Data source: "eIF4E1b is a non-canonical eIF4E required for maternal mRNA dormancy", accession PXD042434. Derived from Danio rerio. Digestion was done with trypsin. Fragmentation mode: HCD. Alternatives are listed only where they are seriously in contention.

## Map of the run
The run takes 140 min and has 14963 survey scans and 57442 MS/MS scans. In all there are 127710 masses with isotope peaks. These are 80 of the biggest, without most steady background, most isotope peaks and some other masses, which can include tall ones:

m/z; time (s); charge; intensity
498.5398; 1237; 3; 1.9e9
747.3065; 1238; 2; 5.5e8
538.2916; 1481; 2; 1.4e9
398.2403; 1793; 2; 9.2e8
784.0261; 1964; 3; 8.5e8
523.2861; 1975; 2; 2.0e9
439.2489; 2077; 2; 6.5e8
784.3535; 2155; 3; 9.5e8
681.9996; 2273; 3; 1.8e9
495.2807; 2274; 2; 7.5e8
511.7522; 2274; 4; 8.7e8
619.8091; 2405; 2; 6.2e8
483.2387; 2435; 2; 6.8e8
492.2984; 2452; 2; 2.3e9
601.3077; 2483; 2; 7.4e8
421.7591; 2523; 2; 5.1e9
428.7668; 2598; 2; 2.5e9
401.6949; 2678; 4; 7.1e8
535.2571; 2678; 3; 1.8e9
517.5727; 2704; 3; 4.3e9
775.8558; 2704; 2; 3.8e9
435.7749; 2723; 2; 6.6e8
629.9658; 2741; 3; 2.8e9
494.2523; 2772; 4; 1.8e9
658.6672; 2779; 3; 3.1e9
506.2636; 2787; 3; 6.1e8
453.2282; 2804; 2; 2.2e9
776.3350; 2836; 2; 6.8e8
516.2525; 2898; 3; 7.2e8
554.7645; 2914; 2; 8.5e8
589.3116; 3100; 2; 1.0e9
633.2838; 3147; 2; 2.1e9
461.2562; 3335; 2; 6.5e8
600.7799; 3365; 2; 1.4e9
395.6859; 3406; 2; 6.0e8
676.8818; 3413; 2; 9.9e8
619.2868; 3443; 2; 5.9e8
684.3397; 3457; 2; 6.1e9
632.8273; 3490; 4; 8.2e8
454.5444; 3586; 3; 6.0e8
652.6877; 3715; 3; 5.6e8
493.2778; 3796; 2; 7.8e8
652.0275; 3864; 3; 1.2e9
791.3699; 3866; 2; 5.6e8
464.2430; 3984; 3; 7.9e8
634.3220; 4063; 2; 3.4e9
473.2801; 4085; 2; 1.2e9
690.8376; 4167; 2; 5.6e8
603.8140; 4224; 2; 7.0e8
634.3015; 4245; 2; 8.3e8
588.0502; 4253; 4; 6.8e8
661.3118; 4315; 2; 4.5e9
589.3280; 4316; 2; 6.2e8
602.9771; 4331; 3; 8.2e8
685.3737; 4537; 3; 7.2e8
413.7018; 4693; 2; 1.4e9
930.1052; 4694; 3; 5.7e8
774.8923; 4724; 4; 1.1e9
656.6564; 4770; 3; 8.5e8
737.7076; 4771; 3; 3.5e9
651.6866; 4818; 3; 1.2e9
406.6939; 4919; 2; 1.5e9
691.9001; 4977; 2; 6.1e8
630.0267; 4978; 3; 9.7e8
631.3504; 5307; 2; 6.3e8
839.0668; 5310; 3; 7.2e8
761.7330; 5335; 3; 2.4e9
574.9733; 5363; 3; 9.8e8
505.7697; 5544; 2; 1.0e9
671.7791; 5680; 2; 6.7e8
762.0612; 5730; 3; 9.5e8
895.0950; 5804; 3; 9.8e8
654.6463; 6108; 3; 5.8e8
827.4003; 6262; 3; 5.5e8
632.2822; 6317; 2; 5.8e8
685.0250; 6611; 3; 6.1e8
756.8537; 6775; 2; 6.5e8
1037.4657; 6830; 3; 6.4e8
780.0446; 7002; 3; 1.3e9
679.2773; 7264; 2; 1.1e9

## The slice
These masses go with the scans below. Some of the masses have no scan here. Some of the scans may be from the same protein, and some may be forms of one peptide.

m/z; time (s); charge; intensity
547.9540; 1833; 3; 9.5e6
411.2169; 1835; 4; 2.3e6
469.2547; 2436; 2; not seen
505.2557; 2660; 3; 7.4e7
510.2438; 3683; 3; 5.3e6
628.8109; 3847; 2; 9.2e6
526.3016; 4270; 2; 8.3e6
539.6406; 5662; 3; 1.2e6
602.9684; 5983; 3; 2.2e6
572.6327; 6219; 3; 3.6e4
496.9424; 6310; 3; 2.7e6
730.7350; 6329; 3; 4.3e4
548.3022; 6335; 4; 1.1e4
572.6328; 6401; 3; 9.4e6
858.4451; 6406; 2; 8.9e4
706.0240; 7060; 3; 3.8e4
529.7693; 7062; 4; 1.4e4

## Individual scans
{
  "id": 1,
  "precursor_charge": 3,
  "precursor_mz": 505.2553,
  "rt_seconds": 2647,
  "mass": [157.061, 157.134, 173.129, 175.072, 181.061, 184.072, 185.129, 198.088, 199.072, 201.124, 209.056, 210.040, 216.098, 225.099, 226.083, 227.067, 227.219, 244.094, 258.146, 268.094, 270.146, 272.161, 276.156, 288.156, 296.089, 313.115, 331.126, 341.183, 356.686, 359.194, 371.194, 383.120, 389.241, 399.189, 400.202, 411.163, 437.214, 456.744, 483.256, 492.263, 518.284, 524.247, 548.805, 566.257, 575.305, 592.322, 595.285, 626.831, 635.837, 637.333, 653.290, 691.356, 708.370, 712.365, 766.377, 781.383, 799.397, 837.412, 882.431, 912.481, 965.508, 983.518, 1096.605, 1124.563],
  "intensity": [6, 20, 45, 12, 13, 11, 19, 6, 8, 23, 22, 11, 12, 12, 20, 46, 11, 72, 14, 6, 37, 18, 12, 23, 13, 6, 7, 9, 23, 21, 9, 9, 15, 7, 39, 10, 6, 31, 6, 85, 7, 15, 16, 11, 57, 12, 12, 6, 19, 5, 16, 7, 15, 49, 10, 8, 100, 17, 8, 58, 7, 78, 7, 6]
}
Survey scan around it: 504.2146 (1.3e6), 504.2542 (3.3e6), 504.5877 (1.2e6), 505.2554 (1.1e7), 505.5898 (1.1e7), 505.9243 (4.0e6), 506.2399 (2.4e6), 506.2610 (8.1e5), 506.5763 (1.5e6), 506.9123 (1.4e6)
Putative IDs:
1. DQSSIALSHGELEK, probability 99%
Source protein: Myosin-9a isoform X1 (myh9a, A0A8M2BD16)
Peaks accounted for: {"int. SS-H2O": 157.061, "int. IA-CO": 157.134, "int. SI-CO": 173.129, "int. SS": 175.072, "int. IA": 185.129, "int. SI": 201.124, "a2+": 216.098, "int. SH": 225.099, "b2-H2O+": 226.083, "b2-NH3+": 227.067, "b2+": 244.094, "y2-H2O+": 258.146, "int. SIA": 272.161, "y2+": 276.156, "y5++": 288.156, "b3-H2O+": 313.115, "b3+": 331.126, "y6++": 356.686, "int. SSIA": 359.194, "y3+": 389.241, "y7++": 400.202, "int. SHGE": 411.163, "int. HGEL": 437.214, "y8++": 456.744, "y9-H2O++": 483.256, "y9++": 492.263, "y4+": 518.284, "y10++": 548.805, "y5+": 575.305, "y11++": 592.322, "y12-H2O++": 626.831, "y12++": 635.837, "y13-NH3++": 691.356, "y6+": 712.365, "y7-H2O+": 781.383, "y7+": 799.397, "y8+": 912.481, "y9-H2O+": 965.508, "y9+": 983.518, "y10+": 1096.605}

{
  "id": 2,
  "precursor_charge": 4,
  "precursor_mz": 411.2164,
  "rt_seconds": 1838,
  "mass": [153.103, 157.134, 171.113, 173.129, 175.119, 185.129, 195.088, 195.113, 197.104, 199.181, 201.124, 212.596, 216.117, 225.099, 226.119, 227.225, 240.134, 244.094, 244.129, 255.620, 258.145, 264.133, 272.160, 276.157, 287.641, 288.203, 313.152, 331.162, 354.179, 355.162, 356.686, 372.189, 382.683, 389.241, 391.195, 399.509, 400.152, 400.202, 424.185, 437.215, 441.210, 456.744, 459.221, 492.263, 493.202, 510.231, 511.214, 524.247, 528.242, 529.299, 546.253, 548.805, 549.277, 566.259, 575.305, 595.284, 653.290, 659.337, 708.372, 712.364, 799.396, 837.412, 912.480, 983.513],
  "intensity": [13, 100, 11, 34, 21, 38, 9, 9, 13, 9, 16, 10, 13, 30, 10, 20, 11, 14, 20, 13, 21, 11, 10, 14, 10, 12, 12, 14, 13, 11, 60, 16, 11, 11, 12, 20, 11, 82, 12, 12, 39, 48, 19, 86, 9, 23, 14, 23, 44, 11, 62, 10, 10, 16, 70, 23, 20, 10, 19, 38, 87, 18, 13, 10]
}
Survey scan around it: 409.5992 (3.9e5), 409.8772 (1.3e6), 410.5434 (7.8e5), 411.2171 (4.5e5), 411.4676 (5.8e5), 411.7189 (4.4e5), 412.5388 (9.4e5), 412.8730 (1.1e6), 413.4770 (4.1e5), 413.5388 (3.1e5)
Against scan 1, the neutral mass is about 128.09 Da heavier. Recurring here: that scan's y6++, y7+, y7++, y8+, y8++, y9+, y9++ and y10++. Moved by the same mass: scan 1's b2+ to 372.189 (b3+ here), b3+ to 459.221 (b4+ here).
Putative IDs:
1. KDQSSIALSHGELEK, probability 99%
Source protein: Myosin-9a isoform X1 (myh9a, A0A8M2BD16)
Peaks accounted for: {"int. IA-CO": 157.134, "int. SI-CO": 173.129, "int. IA": 185.129, "int. HG": 195.088, "int. SH-CO": 197.104, "int. SI": 201.124, "int. SH": 225.099, "b2-H2O+": 226.119, "int. DQ": 244.094, "b2+": 244.129, "y2-H2O+": 258.145, "int. SIA": 272.160, "y2+": 276.157, "b3-H2O+": 354.179, "b3-NH3+": 355.162, "y6++": 356.686, "b3+": 372.189, "y3+": 389.241, "y7-H2O++": 391.195, "y7++": 400.202, "int. HGEL": 437.215, "b4-H2O+": 441.210, "y8++": 456.744, "b4+": 459.221, "y9++": 492.263, "b5-H2O+": 528.242, "b5+": 546.253, "y10++": 548.805, "y5+": 575.305, "b6+": 659.337, "y6+": 712.364, "y7+": 799.396, "y8+": 912.480, "y9+": 983.513}

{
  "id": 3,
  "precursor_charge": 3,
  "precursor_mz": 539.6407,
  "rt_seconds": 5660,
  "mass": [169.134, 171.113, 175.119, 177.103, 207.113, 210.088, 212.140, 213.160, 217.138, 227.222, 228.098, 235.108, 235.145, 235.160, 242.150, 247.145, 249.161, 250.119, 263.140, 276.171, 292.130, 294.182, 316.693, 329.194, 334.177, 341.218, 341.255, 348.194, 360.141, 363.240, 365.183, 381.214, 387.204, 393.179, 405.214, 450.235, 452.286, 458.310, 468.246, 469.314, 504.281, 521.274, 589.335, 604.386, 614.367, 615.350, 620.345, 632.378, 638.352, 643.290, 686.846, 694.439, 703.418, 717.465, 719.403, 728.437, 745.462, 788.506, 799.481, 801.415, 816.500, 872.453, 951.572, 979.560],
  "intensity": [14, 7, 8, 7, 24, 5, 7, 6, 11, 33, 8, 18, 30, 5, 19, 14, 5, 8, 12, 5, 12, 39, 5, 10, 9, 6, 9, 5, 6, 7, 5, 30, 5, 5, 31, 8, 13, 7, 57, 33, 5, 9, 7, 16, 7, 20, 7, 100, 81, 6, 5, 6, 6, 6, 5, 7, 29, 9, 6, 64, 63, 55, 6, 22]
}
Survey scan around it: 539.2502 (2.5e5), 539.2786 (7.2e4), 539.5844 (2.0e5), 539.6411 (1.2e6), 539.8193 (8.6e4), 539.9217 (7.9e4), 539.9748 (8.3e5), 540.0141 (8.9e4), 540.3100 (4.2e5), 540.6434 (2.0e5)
Putative IDs:
1. KVIQYLAYVASSFK, probability 99%
Source protein: Myosin-9a isoform X1 (myh9a, A0A8M2BD16)
Peaks accounted for: {"int. VA": 171.113, "int. AY-CO": 207.113, "int. VI": 213.160, "int. AY": 235.108, "int. YV-CO": 235.145, "b4++": 235.160, "int. IQ": 242.150, "int. YV": 263.140, "y2-H2O+": 276.171, "int. QY": 292.130, "y2+": 294.182, "b5++": 316.693, "int. AYV": 334.177, "int. VIQ": 341.218, "b3+": 341.255, "int. YLA": 348.194, "y3+": 381.214, "int. ASSF": 393.179, "int. IQY": 405.214, "y4-H2O+": 450.235, "b4-NH3+": 452.286, "y4+": 468.246, "b4+": 469.314, "int. VIQY": 504.281, "y5-H2O+": 521.274, "a5+": 604.386, "b5-H2O+": 614.367, "b5-NH3+": 615.350, "y6-H2O+": 620.345, "b5+": 632.378, "y6+": 638.352, "a6+": 717.465, "b6-NH3+": 728.437, "b6+": 745.462, "a7+": 788.506, "y7+": 801.415, "b7+": 816.500, "y8+": 872.453, "a8+": 951.572, "b8+": 979.560}

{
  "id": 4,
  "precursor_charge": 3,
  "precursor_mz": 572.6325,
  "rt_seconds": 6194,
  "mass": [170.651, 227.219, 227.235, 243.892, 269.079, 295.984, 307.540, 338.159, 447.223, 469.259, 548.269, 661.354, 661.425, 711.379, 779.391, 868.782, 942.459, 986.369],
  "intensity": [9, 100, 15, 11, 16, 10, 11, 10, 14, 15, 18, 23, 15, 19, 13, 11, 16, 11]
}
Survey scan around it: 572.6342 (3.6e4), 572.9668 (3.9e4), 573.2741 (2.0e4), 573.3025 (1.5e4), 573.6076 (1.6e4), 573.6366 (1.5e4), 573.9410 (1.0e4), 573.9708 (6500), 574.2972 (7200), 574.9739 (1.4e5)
Putative IDs:
1. AFHIFYYLLTGAGDK, probability 90%
Source protein: Myosin-9a isoform X1 (myh9a, A0A8M2BD16)
Peaks accounted for: {"b3-H2O+": 338.159, "y5+": 447.223, "b4+": 469.259, "y6+": 548.269, "y7+": 661.354, "b6+": 779.391, "b7+": 942.459}

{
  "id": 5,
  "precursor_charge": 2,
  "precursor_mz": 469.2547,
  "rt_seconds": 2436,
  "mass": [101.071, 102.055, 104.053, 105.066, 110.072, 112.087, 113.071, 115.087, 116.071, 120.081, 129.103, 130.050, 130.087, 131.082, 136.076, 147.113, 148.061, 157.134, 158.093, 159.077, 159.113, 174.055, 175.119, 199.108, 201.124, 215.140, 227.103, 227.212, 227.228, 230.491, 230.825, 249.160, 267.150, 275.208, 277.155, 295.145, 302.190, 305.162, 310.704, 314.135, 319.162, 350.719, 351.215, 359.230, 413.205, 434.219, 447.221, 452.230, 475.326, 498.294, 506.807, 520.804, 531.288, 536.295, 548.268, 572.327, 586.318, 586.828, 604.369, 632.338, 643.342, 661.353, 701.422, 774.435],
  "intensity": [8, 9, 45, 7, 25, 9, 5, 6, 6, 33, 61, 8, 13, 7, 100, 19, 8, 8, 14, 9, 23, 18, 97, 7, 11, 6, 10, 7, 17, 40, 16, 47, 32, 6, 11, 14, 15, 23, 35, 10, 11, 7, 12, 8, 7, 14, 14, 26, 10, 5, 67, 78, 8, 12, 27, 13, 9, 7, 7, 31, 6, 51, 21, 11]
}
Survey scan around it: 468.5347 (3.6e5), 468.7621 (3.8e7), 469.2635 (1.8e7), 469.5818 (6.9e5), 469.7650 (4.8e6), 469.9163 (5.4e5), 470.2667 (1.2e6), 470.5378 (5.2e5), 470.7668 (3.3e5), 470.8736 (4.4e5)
Relative to scan 4, this peptide measures about 778.38 Da lighter. The peaks in common include scan 4's y5+, y6+ and y7+.
Putative IDs:
1. YLLTGAGDK, probability 99%
Source protein: Myosin-9a isoform X1 (myh9a, A0A8M2BD16)
Peaks accounted for: {"y1-H2O+": 129.103, "y1-NH3+": 130.087, "imm Y": 136.076, "y1+": 147.113, "a2+": 249.160, "b2+": 277.155, "y3+": 319.162, "y5+": 447.221, "y6+": 548.268, "y7-H2O+": 643.342, "y7+": 661.353, "y8+": 774.435}

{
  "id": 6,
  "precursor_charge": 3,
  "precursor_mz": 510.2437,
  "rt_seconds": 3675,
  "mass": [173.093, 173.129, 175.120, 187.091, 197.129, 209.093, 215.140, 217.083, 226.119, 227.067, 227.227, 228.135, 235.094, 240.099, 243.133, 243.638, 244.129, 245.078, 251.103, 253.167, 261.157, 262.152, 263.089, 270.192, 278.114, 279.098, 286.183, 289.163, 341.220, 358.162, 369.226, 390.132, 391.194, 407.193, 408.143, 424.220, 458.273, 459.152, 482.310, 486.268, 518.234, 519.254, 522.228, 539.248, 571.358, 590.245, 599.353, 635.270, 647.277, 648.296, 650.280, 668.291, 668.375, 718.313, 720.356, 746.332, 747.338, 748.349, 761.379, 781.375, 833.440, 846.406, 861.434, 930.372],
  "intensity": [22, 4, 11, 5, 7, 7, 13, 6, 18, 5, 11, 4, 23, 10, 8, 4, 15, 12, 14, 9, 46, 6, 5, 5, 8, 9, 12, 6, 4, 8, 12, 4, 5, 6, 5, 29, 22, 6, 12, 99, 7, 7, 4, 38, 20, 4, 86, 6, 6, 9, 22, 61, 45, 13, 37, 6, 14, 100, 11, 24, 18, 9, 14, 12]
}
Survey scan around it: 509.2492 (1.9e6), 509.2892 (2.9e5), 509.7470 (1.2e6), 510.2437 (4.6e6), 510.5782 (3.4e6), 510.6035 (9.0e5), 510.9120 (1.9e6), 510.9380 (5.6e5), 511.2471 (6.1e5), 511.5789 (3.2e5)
Putative IDs:
1. LRSELC[+45.9877]LEDYNK, probability 90%
Source protein: Myosin-9a isoform X1 (myh9a, A0A8M2BD16)
Peaks accounted for: {"int. EL-CO": 215.140, "int. SE": 217.083, "int. ED-H2O": 227.067, "int. LC[+45.9877]-CO": 235.094, "int. EL": 243.133, "b4++": 243.638, "y2-NH3+": 244.129, "int. ED": 245.078, "int. DY-CO": 251.103, "b2-NH3+": 253.167, "y2+": 261.157, "int. LC[+45.9877]": 263.089, "b2+": 270.192, "int. YN": 278.114, "int. DY": 279.098, "int. LED": 358.162, "int. EDY-H2O": 390.132, "y6++": 391.194, "y3-NH3+": 407.193, "int. EDY": 408.143, "y3+": 424.220, "a4+": 458.273, "b4+": 486.268, "y8++": 522.228, "y4+": 539.248, "a5+": 571.358, "b5+": 599.353, "y5-H2O+": 650.280, "y5+": 668.291, "a6+": 720.356, "b6+": 748.349, "y6+": 781.375, "a7+": 833.440, "b7+": 861.434, "y7+": 930.372}

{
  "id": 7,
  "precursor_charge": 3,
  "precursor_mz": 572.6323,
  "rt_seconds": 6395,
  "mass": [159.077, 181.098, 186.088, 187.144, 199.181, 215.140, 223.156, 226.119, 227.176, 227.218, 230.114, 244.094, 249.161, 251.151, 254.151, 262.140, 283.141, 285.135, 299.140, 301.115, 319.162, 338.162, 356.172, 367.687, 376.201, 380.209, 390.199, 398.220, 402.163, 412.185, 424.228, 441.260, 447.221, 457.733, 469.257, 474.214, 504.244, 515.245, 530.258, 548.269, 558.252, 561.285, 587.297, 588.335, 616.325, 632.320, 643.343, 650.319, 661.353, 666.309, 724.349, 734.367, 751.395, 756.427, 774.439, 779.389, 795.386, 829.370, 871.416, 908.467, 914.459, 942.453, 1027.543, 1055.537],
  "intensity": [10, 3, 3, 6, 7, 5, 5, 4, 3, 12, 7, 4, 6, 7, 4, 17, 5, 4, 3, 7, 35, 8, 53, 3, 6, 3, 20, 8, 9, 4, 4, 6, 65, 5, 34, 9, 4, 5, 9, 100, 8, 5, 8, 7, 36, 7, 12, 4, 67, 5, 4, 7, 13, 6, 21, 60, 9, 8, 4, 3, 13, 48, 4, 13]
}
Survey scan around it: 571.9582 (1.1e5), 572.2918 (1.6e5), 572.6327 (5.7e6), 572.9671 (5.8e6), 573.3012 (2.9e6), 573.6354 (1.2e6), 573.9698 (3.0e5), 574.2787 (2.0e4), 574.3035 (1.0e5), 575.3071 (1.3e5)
Same precursor as scan 4, but 3 min later. Shared peaks include scan 4's b4+, b6+, b7+, y5+, y6+ and y7+.
Putative IDs:
1. AFHIFYYLLTGAGDK, probability 99%
Source protein: Myosin-9a isoform X1 (myh9a, A0A8M2BD16)
Peaks accounted for: {"int. TG": 159.077, "int. GAG": 186.088, "int. LT-CO": 187.144, "int. LL-CO": 199.181, "int. LT": 215.140, "int. HI-CO": 223.156, "int. LL": 227.176, "int. TGA": 230.114, "int. AGD": 244.094, "int. HI": 251.151, "y2+": 262.140, "int. FH": 285.135, "int. GAGD": 301.115, "y3+": 319.162, "b3-H2O+": 338.162, "b3+": 356.172, "y4+": 390.199, "int. FHI": 398.220, "a4+": 441.260, "y5+": 447.221, "b4+": 469.257, "y6-H2O+": 530.258, "y6+": 548.269, "int. HIFY": 561.285, "b5+": 616.325, "y7-H2O+": 643.343, "y7+": 661.353, "a6+": 751.395, "y8-H2O+": 756.427, "y8+": 774.439, "b6+": 779.389, "a7+": 914.459, "b7+": 942.453, "a8+": 1027.543, "b8+": 1055.537}

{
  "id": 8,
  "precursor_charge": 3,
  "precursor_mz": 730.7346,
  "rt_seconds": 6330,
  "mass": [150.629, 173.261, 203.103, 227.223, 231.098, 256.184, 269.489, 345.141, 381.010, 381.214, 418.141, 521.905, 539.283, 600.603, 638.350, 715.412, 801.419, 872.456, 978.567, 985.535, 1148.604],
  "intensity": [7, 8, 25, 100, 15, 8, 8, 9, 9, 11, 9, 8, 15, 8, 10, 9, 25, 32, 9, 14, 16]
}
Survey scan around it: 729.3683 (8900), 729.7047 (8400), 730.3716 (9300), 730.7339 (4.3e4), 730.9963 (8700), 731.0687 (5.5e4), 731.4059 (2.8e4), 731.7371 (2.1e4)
Relative to scan 3, this peptide measures about 573.28 Da heavier. Recurring here: scan 3's y3+, y6+, y7+ and y8+.
Putative IDs:
1. TENTKKVIQYLAYVASSFK, probability 99%
Source protein: Myosin-9a isoform X1 (myh9a, A0A8M2BD16)
Peaks accounted for: {"a2+": 203.103, "b2+": 231.098, "b3+": 345.141, "y3+": 381.214, "y5+": 539.283, "y6+": 638.350, "y7+": 801.419, "y8+": 872.456, "y9+": 985.535, "y10+": 1148.604}

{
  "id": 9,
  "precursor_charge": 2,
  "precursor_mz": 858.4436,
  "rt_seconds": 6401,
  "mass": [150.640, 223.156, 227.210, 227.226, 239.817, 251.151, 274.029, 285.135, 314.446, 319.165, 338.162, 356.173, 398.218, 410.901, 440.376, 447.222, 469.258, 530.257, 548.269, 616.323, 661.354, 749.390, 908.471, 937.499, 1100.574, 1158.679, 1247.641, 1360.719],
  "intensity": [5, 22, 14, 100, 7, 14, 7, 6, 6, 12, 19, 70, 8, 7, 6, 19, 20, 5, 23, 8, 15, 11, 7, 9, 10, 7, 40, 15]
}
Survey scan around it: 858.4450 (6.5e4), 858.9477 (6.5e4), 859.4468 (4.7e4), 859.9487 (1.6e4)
Same neutral mass as scan 7, at another charge and at about the same time. Recurring here: that scan's b3+, b4+, b5+, y3+, y5+, y6+ and y7+.
Putative IDs:
1. AFHIFYYLLTGAGDK, probability 99%
Source protein: Myosin-9a isoform X1 (myh9a, A0A8M2BD16)
Peaks accounted for: {"int. HI-CO": 223.156, "int. HI": 251.151, "int. FH": 285.135, "y3+": 319.165, "b3-H2O+": 338.162, "b3+": 356.173, "int. FHI": 398.218, "y5+": 447.222, "b4+": 469.258, "y6-H2O+": 530.257, "y6+": 548.269, "b5+": 616.323, "y7+": 661.354, "y13++": 749.390, "y9+": 937.499, "y10+": 1100.574, "y11+": 1247.641, "y12+": 1360.719}

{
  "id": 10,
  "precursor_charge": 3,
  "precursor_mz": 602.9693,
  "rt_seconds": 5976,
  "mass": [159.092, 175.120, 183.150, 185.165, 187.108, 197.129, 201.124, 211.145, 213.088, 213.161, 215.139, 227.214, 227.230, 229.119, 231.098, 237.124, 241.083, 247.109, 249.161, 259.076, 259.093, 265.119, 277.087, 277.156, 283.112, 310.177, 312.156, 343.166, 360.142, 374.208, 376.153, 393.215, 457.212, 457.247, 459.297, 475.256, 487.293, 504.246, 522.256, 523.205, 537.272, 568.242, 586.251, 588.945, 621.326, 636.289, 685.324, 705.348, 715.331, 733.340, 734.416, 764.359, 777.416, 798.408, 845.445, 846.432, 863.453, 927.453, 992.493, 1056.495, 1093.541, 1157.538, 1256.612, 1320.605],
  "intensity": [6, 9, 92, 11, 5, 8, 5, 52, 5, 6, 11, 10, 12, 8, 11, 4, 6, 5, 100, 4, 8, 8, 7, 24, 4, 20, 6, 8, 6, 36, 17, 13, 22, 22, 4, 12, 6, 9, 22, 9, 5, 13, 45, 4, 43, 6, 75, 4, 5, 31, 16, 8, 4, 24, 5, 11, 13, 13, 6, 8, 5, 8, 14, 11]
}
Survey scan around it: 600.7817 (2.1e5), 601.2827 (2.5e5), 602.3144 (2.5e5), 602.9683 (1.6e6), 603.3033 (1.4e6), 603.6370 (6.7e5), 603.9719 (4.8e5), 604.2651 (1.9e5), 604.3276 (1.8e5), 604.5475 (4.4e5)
Putative IDs:
1. YLPIYTEEIVEM[+15.9949]YK, probability 99%
Source protein: Myosin-9a isoform X1 (myh9a, A0A8M2BD16)
Peaks accounted for: {"int. LP-CO": 183.150, "int. IV-CO": 185.165, "int. VE-CO": 201.124, "int. LP": 211.145, "int. TE-H2O": 213.088, "int. IV": 213.161, "int. VE": 229.119, "int. TE": 231.098, "int. YT-CO": 237.124, "int. EE-H2O": 241.083, "int. YT-H2O": 247.109, "a2+": 249.161, "int. EM[+15.9949]-H2O": 259.076, "int. EE": 259.093, "int. YT": 265.119, "int. EM[+15.9949]": 277.087, "b2+": 277.156, "y2+": 310.177, "y5++": 343.166, "int. TEE": 360.142, "b3+": 374.208, "int. VEM[+15.9949]": 376.153, "y3-CH4SO+": 393.215, "y3+": 457.212, "a4+": 459.297, "int. PIYT": 475.256, "b4+": 487.293, "y4-CH4SO+": 522.256, "int. YTEE": 523.205, "y4-H2O+": 568.242, "y4+": 586.251, "y5-CH4SO+": 621.326, "y5+": 685.324, "int. PIYTEE": 733.340, "y6+": 798.408, "y7-CH4SO+": 863.453, "y7+": 927.453, "y8-CH4SO+": 992.493, "y8+": 1056.495, "y9-CH4SO+": 1093.541, "y9+": 1157.538, "y10-CH4SO+": 1256.612, "y10+": 1320.605}

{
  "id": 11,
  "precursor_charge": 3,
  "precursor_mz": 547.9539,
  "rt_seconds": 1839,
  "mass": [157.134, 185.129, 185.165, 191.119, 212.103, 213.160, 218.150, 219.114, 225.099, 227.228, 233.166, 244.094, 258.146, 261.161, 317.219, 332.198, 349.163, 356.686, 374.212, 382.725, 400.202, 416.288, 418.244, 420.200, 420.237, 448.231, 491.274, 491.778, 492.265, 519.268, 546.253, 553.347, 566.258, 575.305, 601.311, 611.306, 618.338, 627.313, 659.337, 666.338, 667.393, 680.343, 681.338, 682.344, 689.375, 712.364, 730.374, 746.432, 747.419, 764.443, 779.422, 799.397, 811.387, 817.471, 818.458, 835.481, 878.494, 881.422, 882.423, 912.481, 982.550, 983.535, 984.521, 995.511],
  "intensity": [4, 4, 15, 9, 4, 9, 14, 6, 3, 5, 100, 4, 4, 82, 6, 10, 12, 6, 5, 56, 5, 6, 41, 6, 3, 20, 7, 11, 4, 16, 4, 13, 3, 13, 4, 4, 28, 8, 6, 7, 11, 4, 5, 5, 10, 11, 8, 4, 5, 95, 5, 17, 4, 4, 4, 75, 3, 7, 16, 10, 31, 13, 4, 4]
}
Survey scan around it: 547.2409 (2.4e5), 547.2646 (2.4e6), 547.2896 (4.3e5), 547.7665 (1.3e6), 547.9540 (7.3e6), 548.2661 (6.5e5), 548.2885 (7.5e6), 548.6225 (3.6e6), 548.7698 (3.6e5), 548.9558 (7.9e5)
Same neutral mass as scan 2, at another charge and at about the same time. Recurring here: that scan's b6+, y5+, y6+, y6++, y7+, y7++, y8+ and y9++.
Putative IDs:
1. KDQSSIALSHGELEK, probability 90%
Source protein: Myosin-9a isoform X1 (myh9a, A0A8M2BD16)
Peaks accounted for: {"y2-H2O+": 258.146, "y6++": 356.686, "y7++": 400.202, "y8-NH3++": 448.231, "y9++": 492.265, "b5+": 546.253, "y5+": 575.305, "b12++": 627.313, "b6+": 659.337, "y6+": 712.364, "b7+": 730.374, "y7+": 799.397, "y8+": 912.481}
Likely also present: IFAPNHVVAK (2+), giving y2+ 218.150, b2+ 261.161, y3+ 317.219, b3+ 332.198, y4+ 416.288, y5+ 553.347, y6+ 667.393, y7+ 764.443, b7+ 779.422, y8+ 835.481, b8+ 878.494, y9+ 982.550

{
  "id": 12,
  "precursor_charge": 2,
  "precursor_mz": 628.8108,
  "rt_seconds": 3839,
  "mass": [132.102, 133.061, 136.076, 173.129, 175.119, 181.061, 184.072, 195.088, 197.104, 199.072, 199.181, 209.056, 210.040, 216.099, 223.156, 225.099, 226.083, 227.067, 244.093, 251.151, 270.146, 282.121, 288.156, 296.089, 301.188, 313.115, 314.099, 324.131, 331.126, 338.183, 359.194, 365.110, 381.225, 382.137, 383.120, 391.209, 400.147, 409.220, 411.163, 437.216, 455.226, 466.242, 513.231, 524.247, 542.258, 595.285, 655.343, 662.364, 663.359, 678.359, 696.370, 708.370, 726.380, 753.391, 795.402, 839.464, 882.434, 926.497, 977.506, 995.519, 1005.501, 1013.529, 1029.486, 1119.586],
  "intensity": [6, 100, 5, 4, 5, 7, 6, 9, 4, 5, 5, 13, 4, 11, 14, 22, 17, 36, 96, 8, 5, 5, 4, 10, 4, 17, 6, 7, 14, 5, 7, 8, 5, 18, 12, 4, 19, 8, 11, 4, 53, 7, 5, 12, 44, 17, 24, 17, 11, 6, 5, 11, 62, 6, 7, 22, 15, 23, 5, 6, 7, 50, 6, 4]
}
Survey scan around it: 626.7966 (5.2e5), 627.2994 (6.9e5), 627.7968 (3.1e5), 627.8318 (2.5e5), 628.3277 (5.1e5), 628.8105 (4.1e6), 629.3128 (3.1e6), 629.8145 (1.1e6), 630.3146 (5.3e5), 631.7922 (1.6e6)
Against scan 1, this peptide measures about 257.14 Da lighter. The peaks in common include that scan's b2+ and b3+. Moved by the same mass: that scan's y3+ to 132.102 (y1+ here), y6+ to 455.226 (y4+ here), y7+ to 542.258 (y5+ here), y8+ to 655.343 (y6+ here), y9+ to 726.380 (y7+ here).
Putative IDs:
1. DQSSIALSHGEL, probability 99%
Source protein: Myosin-9a isoform X1 (myh9a, A0A8M2BD16)
Peaks accounted for: {"y1+": 132.102, "int. HG": 195.088, "int. SH-CO": 197.104, "a2+": 216.099, "int. SH": 225.099, "b2-H2O+": 226.083, "b2-NH3+": 227.067, "b2+": 244.093, "int. SSI-H2O": 270.146, "int. SHG": 282.121, "int. SSI": 288.156, "b3-H2O+": 313.115, "b3-NH3+": 314.099, "int. HGE": 324.131, "b3+": 331.126, "int. LSH": 338.183, "int. SSIA": 359.194, "b4-H2O+": 400.147, "int. ALSH": 409.220, "int. SHGE": 411.163, "y4-H2O+": 437.216, "y4+": 455.226, "b5-H2O+": 513.231, "y5-H2O+": 524.247, "y5+": 542.258, "y6+": 655.343, "y7-H2O+": 708.370, "y7+": 726.380, "y8+": 839.464, "y9+": 926.497, "y10-H2O+": 995.519, "y10+": 1013.529}

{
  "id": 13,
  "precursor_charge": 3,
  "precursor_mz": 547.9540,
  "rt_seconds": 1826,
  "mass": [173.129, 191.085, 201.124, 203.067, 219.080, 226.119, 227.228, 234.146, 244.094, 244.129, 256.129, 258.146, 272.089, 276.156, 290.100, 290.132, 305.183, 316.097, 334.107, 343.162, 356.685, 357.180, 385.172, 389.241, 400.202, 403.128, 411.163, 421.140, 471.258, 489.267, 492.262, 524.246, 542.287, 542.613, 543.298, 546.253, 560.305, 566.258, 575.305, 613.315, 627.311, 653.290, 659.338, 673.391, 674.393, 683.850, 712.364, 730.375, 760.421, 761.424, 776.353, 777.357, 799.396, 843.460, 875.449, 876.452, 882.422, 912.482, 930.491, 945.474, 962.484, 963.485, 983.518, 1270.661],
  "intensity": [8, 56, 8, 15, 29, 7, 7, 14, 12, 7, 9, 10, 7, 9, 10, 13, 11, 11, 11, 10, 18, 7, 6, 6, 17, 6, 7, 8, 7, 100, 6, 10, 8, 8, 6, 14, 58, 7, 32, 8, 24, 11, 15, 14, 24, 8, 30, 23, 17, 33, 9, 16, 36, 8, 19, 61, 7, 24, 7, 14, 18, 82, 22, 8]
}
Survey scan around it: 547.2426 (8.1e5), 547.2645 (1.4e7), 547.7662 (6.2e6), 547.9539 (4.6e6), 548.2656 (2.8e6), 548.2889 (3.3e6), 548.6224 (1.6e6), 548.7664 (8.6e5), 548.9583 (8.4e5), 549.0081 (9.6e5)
Same precursor as scan 11 and at about the same time. Recurring here: scan 11's b12++, y5+, y6+, y6++, y7+, y7++, y8+ and y9++.
Putative IDs:
1. KDQSSIALSHGELEK, probability 99%
Source protein: Myosin-9a isoform X1 (myh9a, A0A8M2BD16)
Peaks accounted for: {"b2-H2O+": 226.119, "b2+": 244.129, "y2-H2O+": 258.146, "y2+": 276.156, "y6++": 356.685, "b7-NH3++": 357.180, "y3+": 389.241, "y7++": 400.202, "int. SHGE": 411.163, "y9++": 492.262, "b5+": 546.253, "y5+": 575.305, "b12++": 627.311, "b6+": 659.338, "b13++": 683.850, "y6+": 712.364, "b7+": 730.375, "y7+": 799.396, "b8+": 843.460, "y8+": 912.482, "b9+": 930.491, "y9+": 983.518, "y12+": 1270.661}
Likely also present: MSDSLAPSASK (2+), giving b2+ 219.080, y2+ 234.146, y3+ 305.183, b3+ 334.107, b4+ 421.140, y5+ 489.267, y6+ 560.305, y7+ 673.391, y8+ 760.421, y9+ 875.449, y10+ 962.484

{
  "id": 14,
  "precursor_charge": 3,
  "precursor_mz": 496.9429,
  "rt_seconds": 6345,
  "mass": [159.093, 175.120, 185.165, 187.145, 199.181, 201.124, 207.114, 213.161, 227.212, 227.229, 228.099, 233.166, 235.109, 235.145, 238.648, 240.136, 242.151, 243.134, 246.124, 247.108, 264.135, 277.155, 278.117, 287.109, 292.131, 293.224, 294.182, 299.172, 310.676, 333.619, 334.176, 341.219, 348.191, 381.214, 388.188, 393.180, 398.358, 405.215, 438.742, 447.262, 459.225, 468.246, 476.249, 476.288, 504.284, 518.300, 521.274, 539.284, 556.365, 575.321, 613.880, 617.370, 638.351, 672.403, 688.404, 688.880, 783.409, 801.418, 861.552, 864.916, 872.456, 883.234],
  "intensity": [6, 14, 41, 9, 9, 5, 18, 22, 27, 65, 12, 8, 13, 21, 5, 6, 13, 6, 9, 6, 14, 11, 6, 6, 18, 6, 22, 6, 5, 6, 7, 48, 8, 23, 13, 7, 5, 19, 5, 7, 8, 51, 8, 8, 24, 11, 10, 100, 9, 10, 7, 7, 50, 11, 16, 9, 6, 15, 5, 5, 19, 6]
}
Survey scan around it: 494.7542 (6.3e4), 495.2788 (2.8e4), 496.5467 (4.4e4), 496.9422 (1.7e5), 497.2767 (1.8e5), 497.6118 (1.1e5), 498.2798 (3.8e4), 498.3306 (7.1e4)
Against scan 3, the neutral mass is about 128.09 Da lighter. Shared peaks include scan 3's y2+, y3+, y4+, y6+, y7+ and y8+. Moved by the same mass: that scan's b3+ to 213.161 (b2+ here), b4+ to 341.219 (b3+ here), b5+ to 504.284 (b4+ here), b6+ to 617.370 (b5+ here), b7+ to 688.404 (b6+ here).
Putative IDs:
1. VIQYLAYVASSFK, probability 99%
Source protein: Myosin-9a isoform X1 (myh9a, A0A8M2BD16)
Peaks accounted for: {"a2+": 185.165, "int. AY-CO": 207.114, "b2+": 213.161, "int. AY": 235.109, "int. IQ": 242.151, "int. QY-CO": 264.135, "y2-NH3+": 277.155, "int. QY": 292.131, "y2+": 294.182, "y6-H2O++": 310.676, "int. AYV": 334.176, "b3+": 341.219, "int. YLA": 348.191, "y3+": 381.214, "int. ASSF": 393.180, "int. IQY": 405.215, "int. LAYV": 447.262, "y4+": 468.246, "int. QYLA": 476.249, "a4+": 476.288, "b4+": 504.284, "int. IQYL": 518.300, "y5-H2O+": 521.274, "y5+": 539.284, "b5+": 617.370, "y6+": 638.351, "b6+": 688.404, "y7-H2O+": 783.409, "y7+": 801.418, "y8+": 872.456}

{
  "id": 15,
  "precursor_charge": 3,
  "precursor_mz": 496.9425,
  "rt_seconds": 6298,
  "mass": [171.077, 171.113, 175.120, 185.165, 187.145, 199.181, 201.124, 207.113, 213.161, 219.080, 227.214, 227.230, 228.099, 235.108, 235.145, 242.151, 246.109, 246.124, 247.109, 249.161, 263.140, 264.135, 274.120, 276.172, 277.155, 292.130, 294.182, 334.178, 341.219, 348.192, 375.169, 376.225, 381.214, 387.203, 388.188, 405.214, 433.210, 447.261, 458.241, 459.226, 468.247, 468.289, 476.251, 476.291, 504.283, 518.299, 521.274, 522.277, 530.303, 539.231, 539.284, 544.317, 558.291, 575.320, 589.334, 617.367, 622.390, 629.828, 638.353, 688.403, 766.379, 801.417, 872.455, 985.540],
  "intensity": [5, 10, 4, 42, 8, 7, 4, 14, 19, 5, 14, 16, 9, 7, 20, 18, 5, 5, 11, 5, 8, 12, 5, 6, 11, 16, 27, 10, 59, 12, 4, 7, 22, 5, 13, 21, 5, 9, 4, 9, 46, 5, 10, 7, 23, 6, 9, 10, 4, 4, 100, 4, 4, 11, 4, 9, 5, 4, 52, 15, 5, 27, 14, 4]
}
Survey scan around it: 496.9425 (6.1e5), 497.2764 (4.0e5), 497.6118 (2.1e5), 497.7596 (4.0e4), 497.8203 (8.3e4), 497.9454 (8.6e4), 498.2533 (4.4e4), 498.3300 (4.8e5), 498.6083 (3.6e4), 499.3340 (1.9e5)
The same precursor as scan 14. Recurring here: scan 14's b6+, y2+, y3+, y4+, y5+, y6+, y7+ and y8+.
Putative IDs:
1. VIQYLAYVASSFK, probability 99%
Source protein: Myosin-9a isoform X1 (myh9a, A0A8M2BD16)
Peaks accounted for: {"int. VA": 171.113, "a2+": 185.165, "int. AY-CO": 207.113, "b2+": 213.161, "int. ASS-H2O": 228.099, "int. AY": 235.108, "int. YV-CO": 235.145, "int. IQ": 242.151, "int. ASS": 246.109, "int. YV": 263.140, "int. QY-CO": 264.135, "y2-H2O+": 276.172, "y2-NH3+": 277.155, "int. QY": 292.130, "y2+": 294.182, "int. AYV": 334.178, "b3+": 341.219, "int. YLA": 348.192, "y3+": 381.214, "int. IQY": 405.214, "int. LAYV": 447.261, "y4+": 468.247, "int. QYLA": 476.251, "a4+": 476.291, "b4+": 504.283, "int. IQYL": 518.299, "y5-H2O+": 521.274, "y5+": 539.284, "b5+": 617.367, "y11-H2O++": 629.828, "y6+": 638.353, "b6+": 688.403, "y7+": 801.417, "y8+": 872.455, "y9+": 985.540}

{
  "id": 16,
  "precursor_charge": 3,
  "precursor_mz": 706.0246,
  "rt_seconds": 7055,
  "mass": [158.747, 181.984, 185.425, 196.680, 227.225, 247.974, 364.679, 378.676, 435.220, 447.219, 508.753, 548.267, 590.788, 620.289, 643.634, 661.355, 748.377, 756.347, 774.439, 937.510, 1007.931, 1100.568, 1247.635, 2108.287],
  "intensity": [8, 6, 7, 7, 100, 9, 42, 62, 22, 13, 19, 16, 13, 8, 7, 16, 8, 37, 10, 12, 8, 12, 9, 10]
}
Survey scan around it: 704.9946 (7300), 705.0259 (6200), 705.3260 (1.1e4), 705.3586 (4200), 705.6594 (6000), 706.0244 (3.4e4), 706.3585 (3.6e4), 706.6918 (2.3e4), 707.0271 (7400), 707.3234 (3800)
Compared with scan 4, this peptide measures about 400.18 Da heavier. Recurring here: that scan's y5+, y6+ and y7+.
Putative IDs:
1. DERAFHIFYYLLTGAGDK, probability 90%
Source protein: Myosin-9a isoform X1 (myh9a, A0A8M2BD16)
Peaks accounted for: {"b6++": 378.676, "b7++": 435.220, "y5+": 447.219, "b8++": 508.753, "y6+": 548.267, "y7+": 661.355, "b6+": 756.347, "y8+": 774.439, "y9+": 937.510, "y10+": 1100.568, "y11+": 1247.635}

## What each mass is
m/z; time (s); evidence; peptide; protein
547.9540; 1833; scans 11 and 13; KDQSSIALSHGELEK; myh9a
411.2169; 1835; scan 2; KDQSSIALSHGELEK; myh9a
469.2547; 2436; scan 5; YLLTGAGDK; myh9a
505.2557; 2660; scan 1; DQSSIALSHGELEK; myh9a
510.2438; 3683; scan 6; LRSELC[+45.9877]LEDYNK; myh9a
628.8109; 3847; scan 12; DQSSIALSHGEL; myh9a
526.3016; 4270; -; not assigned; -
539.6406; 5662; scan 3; KVIQYLAYVASSFK; myh9a
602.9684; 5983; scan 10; YLPIYTEEIVEM[+15.9949]YK; myh9a
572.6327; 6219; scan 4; AFHIFYYLLTGAGDK; myh9a
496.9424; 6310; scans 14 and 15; VIQYLAYVASSFK; myh9a
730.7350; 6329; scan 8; TENTKKVIQYLAYVASSFK; myh9a
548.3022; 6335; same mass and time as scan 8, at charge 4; TENTKKVIQYLAYVASSFK; myh9a
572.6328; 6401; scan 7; AFHIFYYLLTGAGDK; myh9a
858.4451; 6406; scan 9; AFHIFYYLLTGAGDK; myh9a
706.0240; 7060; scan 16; DERAFHIFYYLLTGAGDK; myh9a
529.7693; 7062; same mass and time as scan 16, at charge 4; DERAFHIFYYLLTGAGDK; myh9a

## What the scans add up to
- Scans 1, 2, 3, 4, 5, 6, 7, 8, 9, 10, 11, 12, 13, 14, 15 and 16: 11 peptides of Myosin-9a isoform X1 (myh9a, A0A8M2BD16). These scans cover residues 124-137, 179-197, 200-214 and 275-304 of its 1961 residues.